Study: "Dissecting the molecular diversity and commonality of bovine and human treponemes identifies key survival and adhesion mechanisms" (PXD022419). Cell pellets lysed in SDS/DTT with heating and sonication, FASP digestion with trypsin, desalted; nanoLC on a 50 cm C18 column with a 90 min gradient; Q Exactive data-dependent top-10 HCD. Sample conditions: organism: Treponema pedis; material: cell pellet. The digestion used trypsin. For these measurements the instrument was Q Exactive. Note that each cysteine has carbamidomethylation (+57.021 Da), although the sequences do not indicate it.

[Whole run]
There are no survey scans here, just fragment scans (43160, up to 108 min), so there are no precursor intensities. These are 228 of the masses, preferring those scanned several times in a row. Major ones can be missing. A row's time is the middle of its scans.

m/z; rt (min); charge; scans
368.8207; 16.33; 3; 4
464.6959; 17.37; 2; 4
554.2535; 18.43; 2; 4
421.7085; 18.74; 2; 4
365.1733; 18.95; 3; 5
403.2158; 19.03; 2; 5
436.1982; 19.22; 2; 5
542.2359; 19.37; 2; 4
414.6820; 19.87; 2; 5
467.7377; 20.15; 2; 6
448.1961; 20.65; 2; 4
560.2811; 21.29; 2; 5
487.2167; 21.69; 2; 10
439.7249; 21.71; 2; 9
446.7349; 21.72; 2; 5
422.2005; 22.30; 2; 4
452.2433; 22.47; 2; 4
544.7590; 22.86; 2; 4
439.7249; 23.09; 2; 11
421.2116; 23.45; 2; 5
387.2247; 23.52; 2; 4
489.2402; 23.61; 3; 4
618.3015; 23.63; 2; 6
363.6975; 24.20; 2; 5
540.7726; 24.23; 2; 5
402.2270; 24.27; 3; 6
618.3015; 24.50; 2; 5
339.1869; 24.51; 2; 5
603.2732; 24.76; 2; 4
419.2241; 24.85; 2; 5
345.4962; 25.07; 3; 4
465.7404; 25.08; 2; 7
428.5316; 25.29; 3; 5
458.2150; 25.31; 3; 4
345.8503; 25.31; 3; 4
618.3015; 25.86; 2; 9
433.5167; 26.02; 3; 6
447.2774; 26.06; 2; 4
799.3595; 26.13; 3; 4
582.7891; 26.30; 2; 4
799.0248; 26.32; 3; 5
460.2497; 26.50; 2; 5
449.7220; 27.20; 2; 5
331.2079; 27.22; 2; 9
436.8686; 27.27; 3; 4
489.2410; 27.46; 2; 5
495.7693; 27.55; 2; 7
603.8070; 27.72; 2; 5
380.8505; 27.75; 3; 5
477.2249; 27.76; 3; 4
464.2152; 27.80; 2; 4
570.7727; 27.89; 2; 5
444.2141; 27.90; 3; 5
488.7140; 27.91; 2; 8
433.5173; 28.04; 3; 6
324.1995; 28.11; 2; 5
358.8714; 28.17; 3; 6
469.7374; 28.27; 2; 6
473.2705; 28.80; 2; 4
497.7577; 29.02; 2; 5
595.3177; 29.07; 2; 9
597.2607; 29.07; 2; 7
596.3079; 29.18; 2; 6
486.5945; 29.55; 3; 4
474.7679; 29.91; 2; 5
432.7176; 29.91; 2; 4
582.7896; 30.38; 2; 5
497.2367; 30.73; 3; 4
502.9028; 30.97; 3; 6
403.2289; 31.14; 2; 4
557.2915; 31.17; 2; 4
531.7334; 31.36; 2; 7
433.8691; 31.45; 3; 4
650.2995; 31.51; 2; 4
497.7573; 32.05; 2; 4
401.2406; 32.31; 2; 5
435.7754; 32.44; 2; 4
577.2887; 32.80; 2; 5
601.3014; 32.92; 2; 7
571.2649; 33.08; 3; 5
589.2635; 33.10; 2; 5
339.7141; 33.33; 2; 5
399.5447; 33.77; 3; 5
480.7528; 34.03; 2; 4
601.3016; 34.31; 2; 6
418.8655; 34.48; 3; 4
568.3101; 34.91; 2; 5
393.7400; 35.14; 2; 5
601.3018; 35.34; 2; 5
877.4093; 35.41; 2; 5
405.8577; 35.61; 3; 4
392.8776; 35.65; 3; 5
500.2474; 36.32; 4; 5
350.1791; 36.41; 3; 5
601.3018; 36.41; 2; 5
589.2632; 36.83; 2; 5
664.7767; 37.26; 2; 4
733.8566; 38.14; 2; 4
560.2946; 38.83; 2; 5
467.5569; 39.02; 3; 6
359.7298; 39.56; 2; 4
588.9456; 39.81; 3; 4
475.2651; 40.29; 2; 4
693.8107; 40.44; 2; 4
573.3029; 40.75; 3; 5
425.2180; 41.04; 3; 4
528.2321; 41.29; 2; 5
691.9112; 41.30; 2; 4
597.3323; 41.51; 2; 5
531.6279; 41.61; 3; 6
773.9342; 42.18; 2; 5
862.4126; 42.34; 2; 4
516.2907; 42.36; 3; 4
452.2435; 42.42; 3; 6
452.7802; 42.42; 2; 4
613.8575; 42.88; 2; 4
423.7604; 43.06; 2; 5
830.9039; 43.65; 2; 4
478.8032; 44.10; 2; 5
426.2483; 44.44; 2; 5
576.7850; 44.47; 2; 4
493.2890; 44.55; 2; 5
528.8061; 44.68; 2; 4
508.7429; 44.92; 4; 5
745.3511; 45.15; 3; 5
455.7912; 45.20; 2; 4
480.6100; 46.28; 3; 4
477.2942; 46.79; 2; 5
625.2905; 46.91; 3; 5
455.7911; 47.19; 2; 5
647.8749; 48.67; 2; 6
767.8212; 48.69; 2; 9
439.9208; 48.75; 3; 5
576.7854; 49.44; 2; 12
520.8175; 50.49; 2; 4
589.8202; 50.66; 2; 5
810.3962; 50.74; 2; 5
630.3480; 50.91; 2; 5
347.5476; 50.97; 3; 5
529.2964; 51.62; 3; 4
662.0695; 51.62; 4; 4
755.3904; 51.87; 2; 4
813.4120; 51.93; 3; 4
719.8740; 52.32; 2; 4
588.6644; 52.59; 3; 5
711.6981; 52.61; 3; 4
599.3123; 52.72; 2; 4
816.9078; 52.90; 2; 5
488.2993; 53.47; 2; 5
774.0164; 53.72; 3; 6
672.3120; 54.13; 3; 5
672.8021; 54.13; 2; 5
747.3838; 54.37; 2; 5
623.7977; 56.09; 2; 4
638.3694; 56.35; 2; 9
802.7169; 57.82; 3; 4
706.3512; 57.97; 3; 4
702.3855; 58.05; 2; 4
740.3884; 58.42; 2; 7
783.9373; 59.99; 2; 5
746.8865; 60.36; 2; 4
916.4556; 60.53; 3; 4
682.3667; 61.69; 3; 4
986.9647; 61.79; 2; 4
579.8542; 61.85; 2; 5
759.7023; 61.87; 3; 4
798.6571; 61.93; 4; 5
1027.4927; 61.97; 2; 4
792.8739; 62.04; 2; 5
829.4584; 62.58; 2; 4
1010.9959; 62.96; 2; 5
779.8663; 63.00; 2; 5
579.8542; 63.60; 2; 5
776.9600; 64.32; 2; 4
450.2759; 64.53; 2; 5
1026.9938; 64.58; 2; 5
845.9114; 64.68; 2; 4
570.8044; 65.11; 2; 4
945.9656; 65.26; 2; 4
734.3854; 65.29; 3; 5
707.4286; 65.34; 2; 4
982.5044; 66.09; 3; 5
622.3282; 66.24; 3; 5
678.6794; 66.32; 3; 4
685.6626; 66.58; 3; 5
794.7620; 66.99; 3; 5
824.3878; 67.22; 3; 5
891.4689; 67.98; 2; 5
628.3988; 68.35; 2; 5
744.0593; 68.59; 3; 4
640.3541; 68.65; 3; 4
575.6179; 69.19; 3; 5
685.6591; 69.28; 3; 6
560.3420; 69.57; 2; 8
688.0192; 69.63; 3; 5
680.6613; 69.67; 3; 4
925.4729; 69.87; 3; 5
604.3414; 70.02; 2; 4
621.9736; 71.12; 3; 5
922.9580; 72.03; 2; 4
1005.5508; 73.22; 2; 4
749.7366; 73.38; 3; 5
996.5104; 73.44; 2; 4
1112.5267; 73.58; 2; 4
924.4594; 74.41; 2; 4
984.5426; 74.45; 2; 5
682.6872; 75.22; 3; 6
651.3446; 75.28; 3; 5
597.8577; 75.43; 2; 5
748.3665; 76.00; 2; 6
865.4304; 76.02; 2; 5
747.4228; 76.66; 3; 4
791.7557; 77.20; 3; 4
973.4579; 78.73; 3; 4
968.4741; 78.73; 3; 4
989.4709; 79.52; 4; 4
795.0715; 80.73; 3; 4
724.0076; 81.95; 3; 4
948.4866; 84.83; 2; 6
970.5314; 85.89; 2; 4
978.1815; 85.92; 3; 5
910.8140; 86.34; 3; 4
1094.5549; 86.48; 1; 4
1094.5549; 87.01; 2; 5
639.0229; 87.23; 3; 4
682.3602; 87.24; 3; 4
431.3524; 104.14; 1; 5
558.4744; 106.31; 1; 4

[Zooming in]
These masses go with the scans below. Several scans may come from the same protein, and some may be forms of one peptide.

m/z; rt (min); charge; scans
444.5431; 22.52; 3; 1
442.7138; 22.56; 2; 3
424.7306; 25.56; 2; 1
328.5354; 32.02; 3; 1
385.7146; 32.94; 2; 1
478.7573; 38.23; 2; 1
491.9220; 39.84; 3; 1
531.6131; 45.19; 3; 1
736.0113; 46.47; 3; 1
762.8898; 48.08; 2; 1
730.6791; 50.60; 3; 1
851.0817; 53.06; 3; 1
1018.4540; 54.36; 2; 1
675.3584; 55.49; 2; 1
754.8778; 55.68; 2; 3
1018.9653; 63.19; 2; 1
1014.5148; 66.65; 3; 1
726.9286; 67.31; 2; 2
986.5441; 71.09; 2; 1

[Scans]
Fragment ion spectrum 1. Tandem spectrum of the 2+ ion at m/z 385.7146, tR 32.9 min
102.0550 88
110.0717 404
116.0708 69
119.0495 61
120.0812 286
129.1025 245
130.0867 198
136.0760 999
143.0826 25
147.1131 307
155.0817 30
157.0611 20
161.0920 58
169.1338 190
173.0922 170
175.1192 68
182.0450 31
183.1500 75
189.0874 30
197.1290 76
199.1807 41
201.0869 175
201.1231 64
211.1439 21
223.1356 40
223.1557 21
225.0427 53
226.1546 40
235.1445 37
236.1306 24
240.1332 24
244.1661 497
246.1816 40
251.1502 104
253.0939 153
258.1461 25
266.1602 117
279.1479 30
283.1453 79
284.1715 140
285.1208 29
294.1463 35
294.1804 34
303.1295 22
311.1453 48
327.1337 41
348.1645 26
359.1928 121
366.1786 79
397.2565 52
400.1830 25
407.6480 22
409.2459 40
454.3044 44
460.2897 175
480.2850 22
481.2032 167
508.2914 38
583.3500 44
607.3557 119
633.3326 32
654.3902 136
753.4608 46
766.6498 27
Marked peaks: none made
Candidates: no confident match
Part of the spectrum fits: TSNPVASVLHK (3+, m/z 384.88): y1 = 147.1131 | b2 = 189.0874 | y2 = 284.1715 | b3 = 303.1295 | y3 = 397.2565 | b4 = 400.1830 | y6 = 654.3902 | y7 = 753.4608

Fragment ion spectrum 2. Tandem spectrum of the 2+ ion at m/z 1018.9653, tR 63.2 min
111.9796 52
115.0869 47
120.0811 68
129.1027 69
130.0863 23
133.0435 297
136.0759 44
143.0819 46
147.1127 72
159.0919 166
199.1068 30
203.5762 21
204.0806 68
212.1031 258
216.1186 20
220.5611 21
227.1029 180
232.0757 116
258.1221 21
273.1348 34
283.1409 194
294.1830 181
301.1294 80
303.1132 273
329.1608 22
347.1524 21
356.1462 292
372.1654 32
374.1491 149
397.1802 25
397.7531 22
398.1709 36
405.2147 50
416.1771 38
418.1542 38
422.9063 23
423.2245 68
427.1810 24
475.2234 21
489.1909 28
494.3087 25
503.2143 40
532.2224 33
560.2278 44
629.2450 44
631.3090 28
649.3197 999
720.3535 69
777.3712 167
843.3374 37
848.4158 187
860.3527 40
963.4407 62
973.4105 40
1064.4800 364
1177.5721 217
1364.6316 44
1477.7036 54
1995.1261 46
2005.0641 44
Marked peaks: y1 +K = 147.1127 | y2 +F = 294.1830 | y3 +E = 423.2245 | y5 +PE = 649.3197 | y6 +A = 720.3535 | y7 +G = 777.3712 | y8 +A = 848.4158 | y9 +D = 963.4407 | y10 +T = 1064.4800 | y11 +I = 1177.5721 | y13 +NW = 1477.7036 | b2 +AA = 143.0819 | b3 +C = 303.1132 | b4 +A = 374.1491 | b5 +W = 560.2278 | b7 +NW = 860.3527 | y1-H2O = 129.1027 | y1-NH3 = 130.0863 | y3-H2O = 405.2147 | y5-H2O = 631.3090 | a2 = 115.0869 | internal-PE-CO = 199.1068 | internal-AC-CO = 204.0806 | internal-PE = 227.1029 | internal-AC = 232.0757 | internal-AW = 258.1221 | internal-WN-CO = 273.1348 | internal-WN = 301.1294 | internal-PEE = 356.1462 | internal-AWN = 372.1654 | internal-CAW = 418.1542 | internal-APEE = 427.1810 | internal-ACAW = 489.1909 | internal-PEEF = 503.2143 | imm(F) = 120.0811 | imm(C(cam)) = 133.0435 | imm(W) = 159.0919
Candidates:
1. AACAWNWITDAGAPEEFK (0.99)

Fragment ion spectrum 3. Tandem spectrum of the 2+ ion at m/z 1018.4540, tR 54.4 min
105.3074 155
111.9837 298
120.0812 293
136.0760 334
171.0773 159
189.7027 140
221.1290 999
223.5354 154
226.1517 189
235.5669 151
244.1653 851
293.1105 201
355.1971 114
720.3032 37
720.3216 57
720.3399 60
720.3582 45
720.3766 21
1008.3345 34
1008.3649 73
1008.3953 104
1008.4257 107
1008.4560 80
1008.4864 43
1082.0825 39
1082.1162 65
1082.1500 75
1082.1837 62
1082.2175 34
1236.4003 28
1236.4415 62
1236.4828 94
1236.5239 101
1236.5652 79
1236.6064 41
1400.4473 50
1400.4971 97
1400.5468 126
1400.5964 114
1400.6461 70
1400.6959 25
Marked peaks: y2 +PK = 244.1653 | y9 = 1008.4257 | y11 +EV = 1236.5239 | y3-H2O = 355.1971 | a2 = 221.1290 | internal-YE = 293.1105 | imm(F) = 120.0812 | imm(Y) = 136.0760
Candidates:
1. TFSTSLYEVASECGMEPK (0.60)

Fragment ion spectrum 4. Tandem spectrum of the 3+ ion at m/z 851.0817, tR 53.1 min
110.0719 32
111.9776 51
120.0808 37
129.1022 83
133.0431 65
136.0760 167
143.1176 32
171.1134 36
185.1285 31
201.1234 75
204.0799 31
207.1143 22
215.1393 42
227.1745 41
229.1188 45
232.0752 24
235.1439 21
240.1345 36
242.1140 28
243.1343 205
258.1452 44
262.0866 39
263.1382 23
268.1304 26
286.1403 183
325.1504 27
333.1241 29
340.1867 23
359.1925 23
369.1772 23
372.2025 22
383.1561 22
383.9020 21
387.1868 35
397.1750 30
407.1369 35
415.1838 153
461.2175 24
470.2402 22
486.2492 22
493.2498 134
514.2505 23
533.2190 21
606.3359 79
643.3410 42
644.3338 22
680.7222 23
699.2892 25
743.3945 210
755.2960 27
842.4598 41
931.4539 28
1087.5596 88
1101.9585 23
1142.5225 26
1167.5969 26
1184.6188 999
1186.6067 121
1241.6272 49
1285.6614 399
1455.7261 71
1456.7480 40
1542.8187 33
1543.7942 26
Marked peaks: y4 = 493.2498 | y5 +I = 606.3359 | y6 +H = 743.3945 | y6++ = 372.2025 | y7 +V = 842.4598 | y10 +SGT = 1087.5596 | y11 +P = 1184.6188 | y12 +T = 1285.6614 | y12++ = 643.3410 | y15 +SGI = 1542.8187 | b3 +GDL = 286.1403 | b4 +E = 415.1838 | b5 +V = 514.2505 | y11-NH3 = 1167.5969 | b3-H2O = 268.1304 | b4-H2O = 397.1750 | a3 = 258.1452 | a4 = 387.1868 | internal-GI-CO = 143.1176 | internal-GI = 171.1134 | internal-TV = 201.1234 | internal-CA-CO = 204.0799 | internal-IT = 215.1393 | internal-DL = 229.1188 | internal-CA = 232.0752 | internal-VY-CO = 235.1439 | internal-PSG = 242.1140 | internal-LE = 243.1343 | internal-TC = 262.0866 | internal-VY = 263.1382 | internal-TCA = 333.1241 | internal-SGIT = 359.1925 | imm(H) = 110.0719 | imm(F) = 120.0808 | imm(C(cam)) = 133.0431 | imm(Y) = 136.0760
Candidates:
1. GDLEVYTCASGITPSGTVHIGNFR (0.90)

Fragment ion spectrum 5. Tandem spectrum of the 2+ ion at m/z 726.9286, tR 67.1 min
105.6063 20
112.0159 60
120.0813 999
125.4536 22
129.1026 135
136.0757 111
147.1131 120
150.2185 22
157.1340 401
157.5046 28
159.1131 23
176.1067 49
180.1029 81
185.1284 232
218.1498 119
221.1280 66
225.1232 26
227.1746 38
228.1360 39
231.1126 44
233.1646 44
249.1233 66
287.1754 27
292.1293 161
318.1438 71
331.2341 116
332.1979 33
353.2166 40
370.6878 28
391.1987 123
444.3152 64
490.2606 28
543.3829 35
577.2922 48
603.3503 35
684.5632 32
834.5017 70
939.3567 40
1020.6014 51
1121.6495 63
Marked peaks: y1 +K = 147.1131 | y2 +A = 218.1498 | y3 +I = 331.2341 | y4 +L = 444.3152 | y5 +V = 543.3829 | y7 +YQ = 834.5017 | y9 +SV = 1020.6014 | y10 +T = 1121.6495 | b2 +AL = 185.1284 | b3 +F = 332.1979 | y1-H2O = 129.1026 | a2 = 157.1340 | internal-FT-CO = 221.1280 | internal-LI = 227.1746 | internal-FT-H2O = 231.1126 | internal-FT = 249.1233 | internal-YQ = 292.1293 | internal-VYQ = 391.1987 | internal-VYQV = 490.2606 | imm(F) = 120.0813 | imm(Y) = 136.0757
Candidates:
1. ALFTSVYQVLIAK (0.99)

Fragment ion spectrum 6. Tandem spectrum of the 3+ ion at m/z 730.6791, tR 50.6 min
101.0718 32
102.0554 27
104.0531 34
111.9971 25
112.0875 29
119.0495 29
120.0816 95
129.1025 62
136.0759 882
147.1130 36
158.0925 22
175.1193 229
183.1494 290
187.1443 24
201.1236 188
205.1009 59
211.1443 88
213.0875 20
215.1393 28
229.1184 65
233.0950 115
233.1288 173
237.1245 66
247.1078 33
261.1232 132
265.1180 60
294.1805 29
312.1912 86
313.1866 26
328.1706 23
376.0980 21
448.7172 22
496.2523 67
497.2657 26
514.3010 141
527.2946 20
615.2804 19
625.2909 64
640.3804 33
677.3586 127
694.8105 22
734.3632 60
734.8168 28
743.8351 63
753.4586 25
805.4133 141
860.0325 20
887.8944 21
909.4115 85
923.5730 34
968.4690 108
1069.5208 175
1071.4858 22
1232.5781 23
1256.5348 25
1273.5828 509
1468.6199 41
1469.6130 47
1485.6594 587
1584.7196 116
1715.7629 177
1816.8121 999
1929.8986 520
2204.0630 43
Marked peaks: y1 +R = 175.1193 | y4 +SYA = 496.2523 | y5 +E = 625.2909 | y7++ +RD = 448.7172 | y10 +TFE = 1273.5828 | y11++ +D = 694.8105 | y12 +P = 1485.6594 | y13 +V = 1584.7196 | y14 +M = 1715.7629 | y15 +T = 1816.8121 | y16 +I = 1929.8986 | b2 +YP = 261.1232 | y1-NH3 = 158.0925 | y10-NH3 = 1256.5348 | y12-NH3 = 1468.6199 | y12-NH3++ = 734.8168 | a2 = 233.1288 | internal-PI-CO = 183.1494 | internal-IT-CO = 187.1443 | internal-TM-CO = 205.1009 | internal-PI = 211.1443 | internal-PD = 213.0875 | internal-IT = 215.1393 | internal-TM = 233.0950 | internal-PIT-H2O = 294.1805 | internal-PIT = 312.1912 | internal-MVP = 328.1706 | imm(E) = 102.0554 | imm(M) = 104.0531 | imm(R-NH3) = 112.0875 | imm(F) = 120.0816 | imm(Y) = 136.0759 | y12-NH3 13C = 1469.6130
Candidates:
1. YPITMVPDTFERDESYAR (0.99)

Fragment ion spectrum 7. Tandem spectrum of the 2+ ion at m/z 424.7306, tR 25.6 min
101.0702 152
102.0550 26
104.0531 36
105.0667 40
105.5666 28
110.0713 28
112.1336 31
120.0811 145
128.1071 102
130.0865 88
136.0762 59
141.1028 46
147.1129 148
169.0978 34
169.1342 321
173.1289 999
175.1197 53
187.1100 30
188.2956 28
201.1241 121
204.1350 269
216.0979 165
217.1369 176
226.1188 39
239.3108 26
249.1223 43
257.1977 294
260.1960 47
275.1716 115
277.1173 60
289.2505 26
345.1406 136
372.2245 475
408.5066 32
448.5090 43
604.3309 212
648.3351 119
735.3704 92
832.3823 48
Marked peaks: y1 +K = 147.1129 | y2 +G = 204.1350 | y3 +A = 275.1716 | y4 +P = 372.2245 | y6 +FE = 648.3351 | b2 +TV = 201.1241 | y1-NH3 = 130.0865 | y2-NH3 = 187.1100 | a2 = 173.1289 | internal-PA-CO = 141.1028 | internal-PA = 169.0978 | internal-PAG = 226.1188 | internal-FE-CO = 249.1223 | internal-FE = 277.1173 | imm(E) = 102.0550 | imm(F) = 120.0811
Candidates:
1. TVFEPAGK (0.99)

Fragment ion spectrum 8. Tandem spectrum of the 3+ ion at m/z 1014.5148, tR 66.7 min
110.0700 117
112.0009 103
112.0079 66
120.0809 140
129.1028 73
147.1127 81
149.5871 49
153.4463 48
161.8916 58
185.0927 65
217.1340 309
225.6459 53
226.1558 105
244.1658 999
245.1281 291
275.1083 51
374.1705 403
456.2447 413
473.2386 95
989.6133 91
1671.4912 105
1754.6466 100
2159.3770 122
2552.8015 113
Marked peaks: none made
Candidates: none found

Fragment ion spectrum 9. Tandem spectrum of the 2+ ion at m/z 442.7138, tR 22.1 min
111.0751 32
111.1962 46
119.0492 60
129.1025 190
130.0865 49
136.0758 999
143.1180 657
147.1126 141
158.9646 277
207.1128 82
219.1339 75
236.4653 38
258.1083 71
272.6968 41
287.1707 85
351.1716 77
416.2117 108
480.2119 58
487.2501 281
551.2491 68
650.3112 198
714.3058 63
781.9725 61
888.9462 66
Marked peaks: y1 +K = 147.1126 | y3 +GM[Oxidation] = 351.1716 | y4 +E = 480.2119 | y5 +A = 551.2491 | y6 +Y = 714.3058 | y1-H2O = 129.1025 | y1-NH3 = 130.0865 | y3-CH4SO = 287.1707 | y4-CH4SO = 416.2117 | y5-CH4SO = 487.2501 | y6-CH4SO = 650.3112 | a2 = 143.1180 | internal-AEG = 258.1083 | imm(Y) = 136.0758
Candidates:
1. GLYAEGM[Oxidation]K (0.99)

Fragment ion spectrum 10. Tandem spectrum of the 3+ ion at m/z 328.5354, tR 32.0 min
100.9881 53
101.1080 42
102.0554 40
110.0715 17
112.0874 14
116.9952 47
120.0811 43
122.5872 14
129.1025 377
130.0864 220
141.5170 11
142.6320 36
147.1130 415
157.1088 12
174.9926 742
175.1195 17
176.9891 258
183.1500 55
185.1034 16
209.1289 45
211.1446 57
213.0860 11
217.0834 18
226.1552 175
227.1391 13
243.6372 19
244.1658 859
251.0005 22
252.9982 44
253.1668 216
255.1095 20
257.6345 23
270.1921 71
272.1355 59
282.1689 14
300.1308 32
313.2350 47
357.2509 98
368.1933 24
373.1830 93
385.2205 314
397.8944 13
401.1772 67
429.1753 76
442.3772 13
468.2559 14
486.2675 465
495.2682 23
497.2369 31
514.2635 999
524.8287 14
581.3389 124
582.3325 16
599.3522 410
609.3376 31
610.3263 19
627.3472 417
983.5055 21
Marked peaks: y1 +K = 147.1130 | y2 +P = 244.1658 | y2++ = 122.5872 | y3 +L = 357.2509 | b2 +IR = 270.1921 | b3 +D = 385.2205 | b4 +E = 514.2635 | b4++ = 257.6345 | b5 +L = 627.3472 | y1-H2O = 129.1025 | y1-NH3 = 130.0864 | y2-H2O = 226.1552 | y2-NH3 = 227.1391 | b2-NH3 = 253.1668 | b3-NH3 = 368.1933 | b4-NH3 = 497.2369 | b5-H2O = 609.3376 | b5-NH3 = 610.3263 | a4 = 486.2675 | a5 = 599.3522 | internal-LP-CO = 183.1500 | internal-LP = 211.1446 | internal-RD = 272.1355 | internal-RDE = 401.1772 | imm(K) = 101.1080 | imm(E) = 102.0554 | imm(R-NH3) = 112.0874
Candidates:
1. IRDELLPK (0.99)

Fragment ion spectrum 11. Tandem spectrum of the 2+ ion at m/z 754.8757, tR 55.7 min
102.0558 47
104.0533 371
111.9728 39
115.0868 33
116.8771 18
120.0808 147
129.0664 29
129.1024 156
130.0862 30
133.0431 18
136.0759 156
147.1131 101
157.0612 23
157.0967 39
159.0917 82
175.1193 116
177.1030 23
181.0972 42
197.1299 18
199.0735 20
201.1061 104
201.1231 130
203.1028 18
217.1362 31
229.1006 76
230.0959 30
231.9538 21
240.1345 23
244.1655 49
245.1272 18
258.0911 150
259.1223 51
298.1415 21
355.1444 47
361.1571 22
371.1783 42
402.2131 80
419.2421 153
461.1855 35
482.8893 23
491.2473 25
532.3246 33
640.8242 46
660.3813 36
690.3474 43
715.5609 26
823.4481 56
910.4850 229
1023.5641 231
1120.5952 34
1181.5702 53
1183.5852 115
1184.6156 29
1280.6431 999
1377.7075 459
Marked peaks: y1 +R = 175.1193 | y3 +PF = 419.2421 | y4 +I = 532.3246 | y5 +Q = 660.3813 | y6 +Y = 823.4481 | y7 +S = 910.4850 | y8 +I = 1023.5641 | y9 +C = 1183.5852 | y10 +P = 1280.6431 | y10++ = 640.8242 | y11 +P = 1377.7075 | b2 +MP = 229.1006 | y3-NH3 = 402.2131 | a2 = 201.1061 | internal-IS = 201.1231 | internal-PC-CO = 230.0959 | internal-PF = 245.1272 | internal-PC = 258.0911 | internal-PPC = 355.1444 | internal-CIS = 361.1571 | internal-PCI = 371.1783 | imm(M) = 104.0533 | imm(F) = 120.0808 | imm(C(cam)) = 133.0431 | imm(Y) = 136.0759
Candidates:
1. MPPCISYQIPFR (0.99)

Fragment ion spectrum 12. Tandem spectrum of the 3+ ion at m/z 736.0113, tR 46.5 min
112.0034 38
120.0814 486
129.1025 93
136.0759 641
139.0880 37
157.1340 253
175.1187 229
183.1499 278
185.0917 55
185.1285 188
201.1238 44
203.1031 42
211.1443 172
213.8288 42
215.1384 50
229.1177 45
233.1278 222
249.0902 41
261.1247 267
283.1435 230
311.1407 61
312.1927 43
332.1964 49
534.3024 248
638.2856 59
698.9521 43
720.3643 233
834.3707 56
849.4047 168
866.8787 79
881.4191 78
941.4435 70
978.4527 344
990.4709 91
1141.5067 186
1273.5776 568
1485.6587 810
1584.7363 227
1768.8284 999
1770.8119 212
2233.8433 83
Compared with scan 6, this peptide measures about 16.00 Da heavier. The peaks in common include scan 6's b2, y1, y10, y12 and y13.
Marked peaks: y1 +R = 175.1187 | y10 = 1273.5776 | y12 +PD = 1485.6587 | y13 +V = 1584.7363 | b2 +YP = 261.1247 | a2 = 233.1278 | internal-PI-CO = 183.1499 | internal-PI = 211.1443 | internal-IT = 215.1384 | internal-TM[Oxidation] = 249.0902 | internal-PIT = 312.1927 | imm(F) = 120.0814 | imm(Y) = 136.0759
Candidates:
1. YPITM[Oxidation]VPDTFERDESYAR (0.90)

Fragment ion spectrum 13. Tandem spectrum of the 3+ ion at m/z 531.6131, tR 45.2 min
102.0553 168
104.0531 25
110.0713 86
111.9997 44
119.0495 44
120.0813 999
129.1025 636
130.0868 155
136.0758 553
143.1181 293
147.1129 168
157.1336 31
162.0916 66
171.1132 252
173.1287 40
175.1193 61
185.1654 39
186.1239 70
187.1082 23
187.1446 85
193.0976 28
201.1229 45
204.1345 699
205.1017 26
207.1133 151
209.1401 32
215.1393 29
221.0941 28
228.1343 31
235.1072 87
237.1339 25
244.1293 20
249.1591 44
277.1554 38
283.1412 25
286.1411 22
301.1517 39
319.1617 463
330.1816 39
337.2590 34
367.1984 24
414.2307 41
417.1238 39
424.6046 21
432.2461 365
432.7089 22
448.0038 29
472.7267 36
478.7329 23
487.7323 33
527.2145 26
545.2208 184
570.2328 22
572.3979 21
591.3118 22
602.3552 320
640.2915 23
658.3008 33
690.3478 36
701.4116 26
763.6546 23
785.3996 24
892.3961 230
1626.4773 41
Marked peaks: y1 +K = 147.1129 | y2 +G = 204.1345 | y3 +D = 319.1617 | y4 +L = 432.2461 | y6 +AV = 602.3552 | y7 +V = 701.4116 | b2 +FS = 235.1072 | b5 +LKD = 591.3118 | b8 +DGE = 892.3961 | y1-H2O = 129.1025 | y1-NH3 = 130.0868 | y2-H2O = 186.1239 | y2-NH3 = 187.1082 | y3-H2O = 301.1517 | y4-H2O = 414.2307 | b3-H2O = 330.1816 | b9-NH3++ = 487.7323 | a2 = 207.1133 | internal-VA-CO = 143.1181 | internal-VA = 171.1132 | internal-SL-CO = 173.1287 | internal-SL = 201.1229 | internal-KD = 244.1293 | internal-GEV = 286.1411 | internal-DDGE = 417.1238 | imm(E) = 102.0553 | imm(F) = 120.0813
Candidates:
1. FSLKDDGEVAVLDGK (0.99)

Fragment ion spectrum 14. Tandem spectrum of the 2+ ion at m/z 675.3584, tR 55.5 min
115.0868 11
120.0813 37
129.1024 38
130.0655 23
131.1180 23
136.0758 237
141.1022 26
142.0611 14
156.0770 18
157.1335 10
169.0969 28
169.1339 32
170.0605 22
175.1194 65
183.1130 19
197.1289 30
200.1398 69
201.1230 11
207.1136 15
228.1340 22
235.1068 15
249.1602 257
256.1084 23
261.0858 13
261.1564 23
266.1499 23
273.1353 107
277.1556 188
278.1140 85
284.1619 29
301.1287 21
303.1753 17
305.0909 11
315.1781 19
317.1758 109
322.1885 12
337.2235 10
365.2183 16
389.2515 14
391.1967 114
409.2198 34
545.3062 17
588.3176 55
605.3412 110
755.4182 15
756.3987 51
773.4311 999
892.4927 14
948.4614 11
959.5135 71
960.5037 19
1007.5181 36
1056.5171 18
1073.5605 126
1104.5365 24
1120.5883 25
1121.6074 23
Marked peaks: y1 +R = 175.1194 | y2 +F = 322.1885 | y3 +S = 409.2198 | y5 +PV = 605.3412 | y5++ = 303.1753 | y7 +PA = 773.4311 | y8 +W = 959.5135 | y9 +N = 1073.5605 | b2 +IY = 277.1556 | b3 +N = 391.1967 | y5-NH3 = 588.3176 | y7-H2O = 755.4182 | y7-NH3 = 756.3987 | y9-NH3 = 1056.5171 | a2 = 249.1602 | internal-PA-CO = 141.1022 | internal-PA = 169.0969 | internal-PV-CO = 169.1339 | internal-PV = 197.1289 | internal-SF-CO = 207.1136 | internal-SF = 235.1068 | internal-PAP = 266.1499 | internal-NW-CO = 273.1353 | internal-YN = 278.1140 | internal-PVS = 284.1619 | internal-NW = 301.1287 | internal-PAPV = 365.2183 | imm(F) = 120.0813 | imm(Y) = 136.0758
Candidates:
1. IYNWPAPVSFR (0.99)

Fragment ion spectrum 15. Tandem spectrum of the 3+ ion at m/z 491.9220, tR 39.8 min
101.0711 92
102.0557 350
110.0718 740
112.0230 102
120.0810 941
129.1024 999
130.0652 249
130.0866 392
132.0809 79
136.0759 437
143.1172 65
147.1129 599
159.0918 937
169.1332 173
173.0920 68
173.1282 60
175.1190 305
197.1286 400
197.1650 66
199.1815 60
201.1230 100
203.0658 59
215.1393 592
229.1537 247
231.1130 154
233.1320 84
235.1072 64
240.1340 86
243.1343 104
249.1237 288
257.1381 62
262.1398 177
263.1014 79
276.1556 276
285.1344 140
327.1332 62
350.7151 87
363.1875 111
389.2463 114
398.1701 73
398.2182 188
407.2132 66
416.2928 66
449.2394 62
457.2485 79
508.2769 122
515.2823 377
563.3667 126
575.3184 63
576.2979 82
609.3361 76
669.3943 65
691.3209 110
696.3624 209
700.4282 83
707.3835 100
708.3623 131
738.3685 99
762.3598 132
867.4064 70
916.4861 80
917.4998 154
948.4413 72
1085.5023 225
Marked peaks: y1 +K = 147.1129 | y2 +E = 276.1556 | y5 +QTA = 576.2979 | y6 +D = 691.3209 | y7 +A = 762.3598 | y8 +W = 948.4413 | y9 +H = 1085.5023 | y1-H2O = 129.1024 | y1-NH3 = 130.0866 | internal-LFH = 398.2182 | imm(Q) = 101.0711 | imm(E) = 102.0557 | imm(H) = 110.0718 | imm(F) = 120.0810 | imm(W) = 159.0918
Candidates:
1. KLFHWADQTAEK (0.99)

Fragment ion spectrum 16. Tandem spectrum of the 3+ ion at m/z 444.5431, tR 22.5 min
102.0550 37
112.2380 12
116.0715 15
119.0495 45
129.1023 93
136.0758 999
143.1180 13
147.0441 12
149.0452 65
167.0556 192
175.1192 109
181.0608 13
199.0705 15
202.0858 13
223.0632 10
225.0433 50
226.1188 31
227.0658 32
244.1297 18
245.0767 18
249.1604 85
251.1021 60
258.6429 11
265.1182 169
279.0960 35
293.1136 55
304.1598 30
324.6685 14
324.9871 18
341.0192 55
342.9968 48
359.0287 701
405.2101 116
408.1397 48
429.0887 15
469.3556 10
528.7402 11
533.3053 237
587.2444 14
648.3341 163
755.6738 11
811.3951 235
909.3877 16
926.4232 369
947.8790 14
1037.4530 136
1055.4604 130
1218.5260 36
Marked peaks: y1 +R = 175.1192 | y2 +E = 304.1598 | y3 +T = 405.2101 | y4 +K = 533.3053 | y5 +D = 648.3341 | y5++ = 324.6685 | y6 +Y = 811.3951 | y7 +D = 926.4232 | y8 +E = 1055.4604 | y9 +Y = 1218.5260 | y4-NH3++ = 258.6429 | y8-H2O = 1037.4530 | a2 = 249.1604 | internal-ED-H2O = 227.0658 | internal-DK = 244.1297 | internal-ED = 245.0767 | internal-DY-CO = 251.1021 | internal-YE-CO = 265.1182 | internal-DY = 279.0960 | internal-YE = 293.1136 | internal-YED = 408.1397 | imm(E) = 102.0550 | imm(Y) = 136.0758
Candidates:
1. IYEDYDKTER (0.99)

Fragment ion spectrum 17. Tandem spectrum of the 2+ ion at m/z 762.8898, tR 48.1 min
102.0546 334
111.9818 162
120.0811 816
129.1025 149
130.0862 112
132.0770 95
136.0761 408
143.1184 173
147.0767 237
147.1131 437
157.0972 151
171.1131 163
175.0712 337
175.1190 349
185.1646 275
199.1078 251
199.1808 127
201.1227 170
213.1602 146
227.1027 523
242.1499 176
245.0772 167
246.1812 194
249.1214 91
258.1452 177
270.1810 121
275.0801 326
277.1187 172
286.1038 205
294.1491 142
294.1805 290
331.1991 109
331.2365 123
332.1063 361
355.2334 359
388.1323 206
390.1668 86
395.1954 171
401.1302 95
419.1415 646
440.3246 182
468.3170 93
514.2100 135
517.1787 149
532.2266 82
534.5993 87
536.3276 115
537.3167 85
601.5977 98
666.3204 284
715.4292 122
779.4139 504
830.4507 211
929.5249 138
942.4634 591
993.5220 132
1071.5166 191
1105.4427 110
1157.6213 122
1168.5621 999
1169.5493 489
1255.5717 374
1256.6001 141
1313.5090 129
Marked peaks: y1 +R = 175.1190 | y5 = 666.3204 | y7 +YL = 942.4634 | y8 +E = 1071.5166 | y9 +P = 1168.5621 | b2 +VG = 157.0972 | b3 +I = 270.1810 | a2 = 129.1025 | internal-GIS = 258.1452 | internal-PEY = 390.1668 | imm(E) = 102.0546 | imm(Y) = 136.0761
Candidates:
1. VGISPEYLYQAER (0.99)

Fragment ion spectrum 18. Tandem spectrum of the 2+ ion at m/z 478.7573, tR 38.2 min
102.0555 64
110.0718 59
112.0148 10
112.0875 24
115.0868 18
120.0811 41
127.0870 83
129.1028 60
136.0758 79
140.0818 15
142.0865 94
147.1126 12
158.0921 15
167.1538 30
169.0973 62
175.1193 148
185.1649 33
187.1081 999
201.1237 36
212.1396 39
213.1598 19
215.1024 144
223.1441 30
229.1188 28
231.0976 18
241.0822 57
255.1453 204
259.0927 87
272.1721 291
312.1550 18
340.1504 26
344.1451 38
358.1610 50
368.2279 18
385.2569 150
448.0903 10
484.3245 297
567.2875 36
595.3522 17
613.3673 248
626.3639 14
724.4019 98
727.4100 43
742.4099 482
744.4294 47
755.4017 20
Marked peaks: y1 +R = 175.1193 | y2 +P = 272.1721 | y3 +L = 385.2569 | y4 +V = 484.3245 | y5 +E = 613.3673 | y6 +E = 742.4099 | b2 +DV = 215.1024 | b3 +E = 344.1451 | y1-NH3 = 158.0921 | y2-NH3 = 255.1453 | y3-NH3 = 368.2279 | y5-H2O = 595.3522 | y6-H2O = 724.4019 | a2 = 187.1081 | internal-VL-CO = 185.1649 | internal-VE-CO = 201.1237 | internal-VL = 213.1598 | internal-VE = 229.1188 | internal-EE-CO = 231.0976 | internal-EE-H2O = 241.0822 | internal-EE = 259.0927 | internal-VEE-H2O = 340.1504 | internal-VEE = 358.1610 | imm(E) = 102.0555 | imm(R-NH3) = 112.0875
Candidates:
1. DVEEVLPR (0.99)

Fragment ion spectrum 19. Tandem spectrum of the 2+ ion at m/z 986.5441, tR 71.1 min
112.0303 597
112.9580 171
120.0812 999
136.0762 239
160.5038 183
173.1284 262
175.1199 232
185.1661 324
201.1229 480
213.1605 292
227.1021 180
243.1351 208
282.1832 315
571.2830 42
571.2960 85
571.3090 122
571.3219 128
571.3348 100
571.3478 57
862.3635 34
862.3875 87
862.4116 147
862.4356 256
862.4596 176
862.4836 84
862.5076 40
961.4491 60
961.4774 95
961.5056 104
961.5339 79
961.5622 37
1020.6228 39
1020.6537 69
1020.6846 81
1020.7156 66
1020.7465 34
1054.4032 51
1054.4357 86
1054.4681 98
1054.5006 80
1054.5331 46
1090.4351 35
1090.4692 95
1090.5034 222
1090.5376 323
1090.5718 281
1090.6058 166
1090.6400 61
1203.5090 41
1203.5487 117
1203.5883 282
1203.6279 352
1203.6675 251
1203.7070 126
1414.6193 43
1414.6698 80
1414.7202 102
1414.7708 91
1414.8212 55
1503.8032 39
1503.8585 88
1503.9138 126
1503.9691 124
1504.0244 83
Marked peaks: y1 +R = 175.1199 | y5 = 571.3219 | y7 +YQ = 862.4356 | y8 +V = 961.5056 | y9 +E = 1090.5376 | y10 +L = 1203.6279 | b2 +VI = 213.1605 | b3-H2O = 282.1832 | a2 = 185.1661 | imm(Y) = 136.0762
Candidates:
1. VISLEQVLEVYQPEVAR (0.90)

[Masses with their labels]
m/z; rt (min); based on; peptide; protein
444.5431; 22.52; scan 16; IYEDYDKTER; lysK
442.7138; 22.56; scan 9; GLYAEGM[Oxidation]K; lysK
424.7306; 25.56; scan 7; TVFEPAGK; lysK
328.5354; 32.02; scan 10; IRDELLPK; lysK
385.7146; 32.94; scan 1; not assigned; -
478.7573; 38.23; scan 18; DVEEVLPR; lysK
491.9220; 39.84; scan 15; KLFHWADQTAEK; lysK
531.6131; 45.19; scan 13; FSLKDDGEVAVLDGK; lysK
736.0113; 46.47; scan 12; YPITM[Oxidation]VPDTFERDESYAR; lysK
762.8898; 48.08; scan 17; VGISPEYLYQAER; lysK
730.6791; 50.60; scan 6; YPITMVPDTFERDESYAR; lysK
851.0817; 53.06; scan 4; GDLEVYTCASGITPSGTVHIGNFR; lysK
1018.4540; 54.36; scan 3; TFSTSLYEVASECGMEPK (uncertain); lysK, if the peptide is right
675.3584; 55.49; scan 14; IYNWPAPVSFR; lysK
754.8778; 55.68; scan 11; MPPCISYQIPFR; lysK
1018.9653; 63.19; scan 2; AACAWNWITDAGAPEEFK; lysK
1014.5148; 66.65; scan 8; not assigned; -
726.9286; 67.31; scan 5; ALFTSVYQVLIAK; lysK
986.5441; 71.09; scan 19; VISLEQVLEVYQPEVAR; lysK

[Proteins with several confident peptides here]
- Scans 2, 4, 5, 6, 7, 9, 10, 11, 12, 13, 14, 15, 16, 17, 18 and 19: 15 peptides of Lysine--tRNA ligase (lysK, S6A0Z2, Treponema pedis). These scans cover residues 6-17, 23-46, 96-113, 118-138, 142-149, 239-246, 265-275, 295-311, 334-343, 372-383, 418-450, 458-465 and 491-503 of its 528 residues. Scan 3 may belong here too.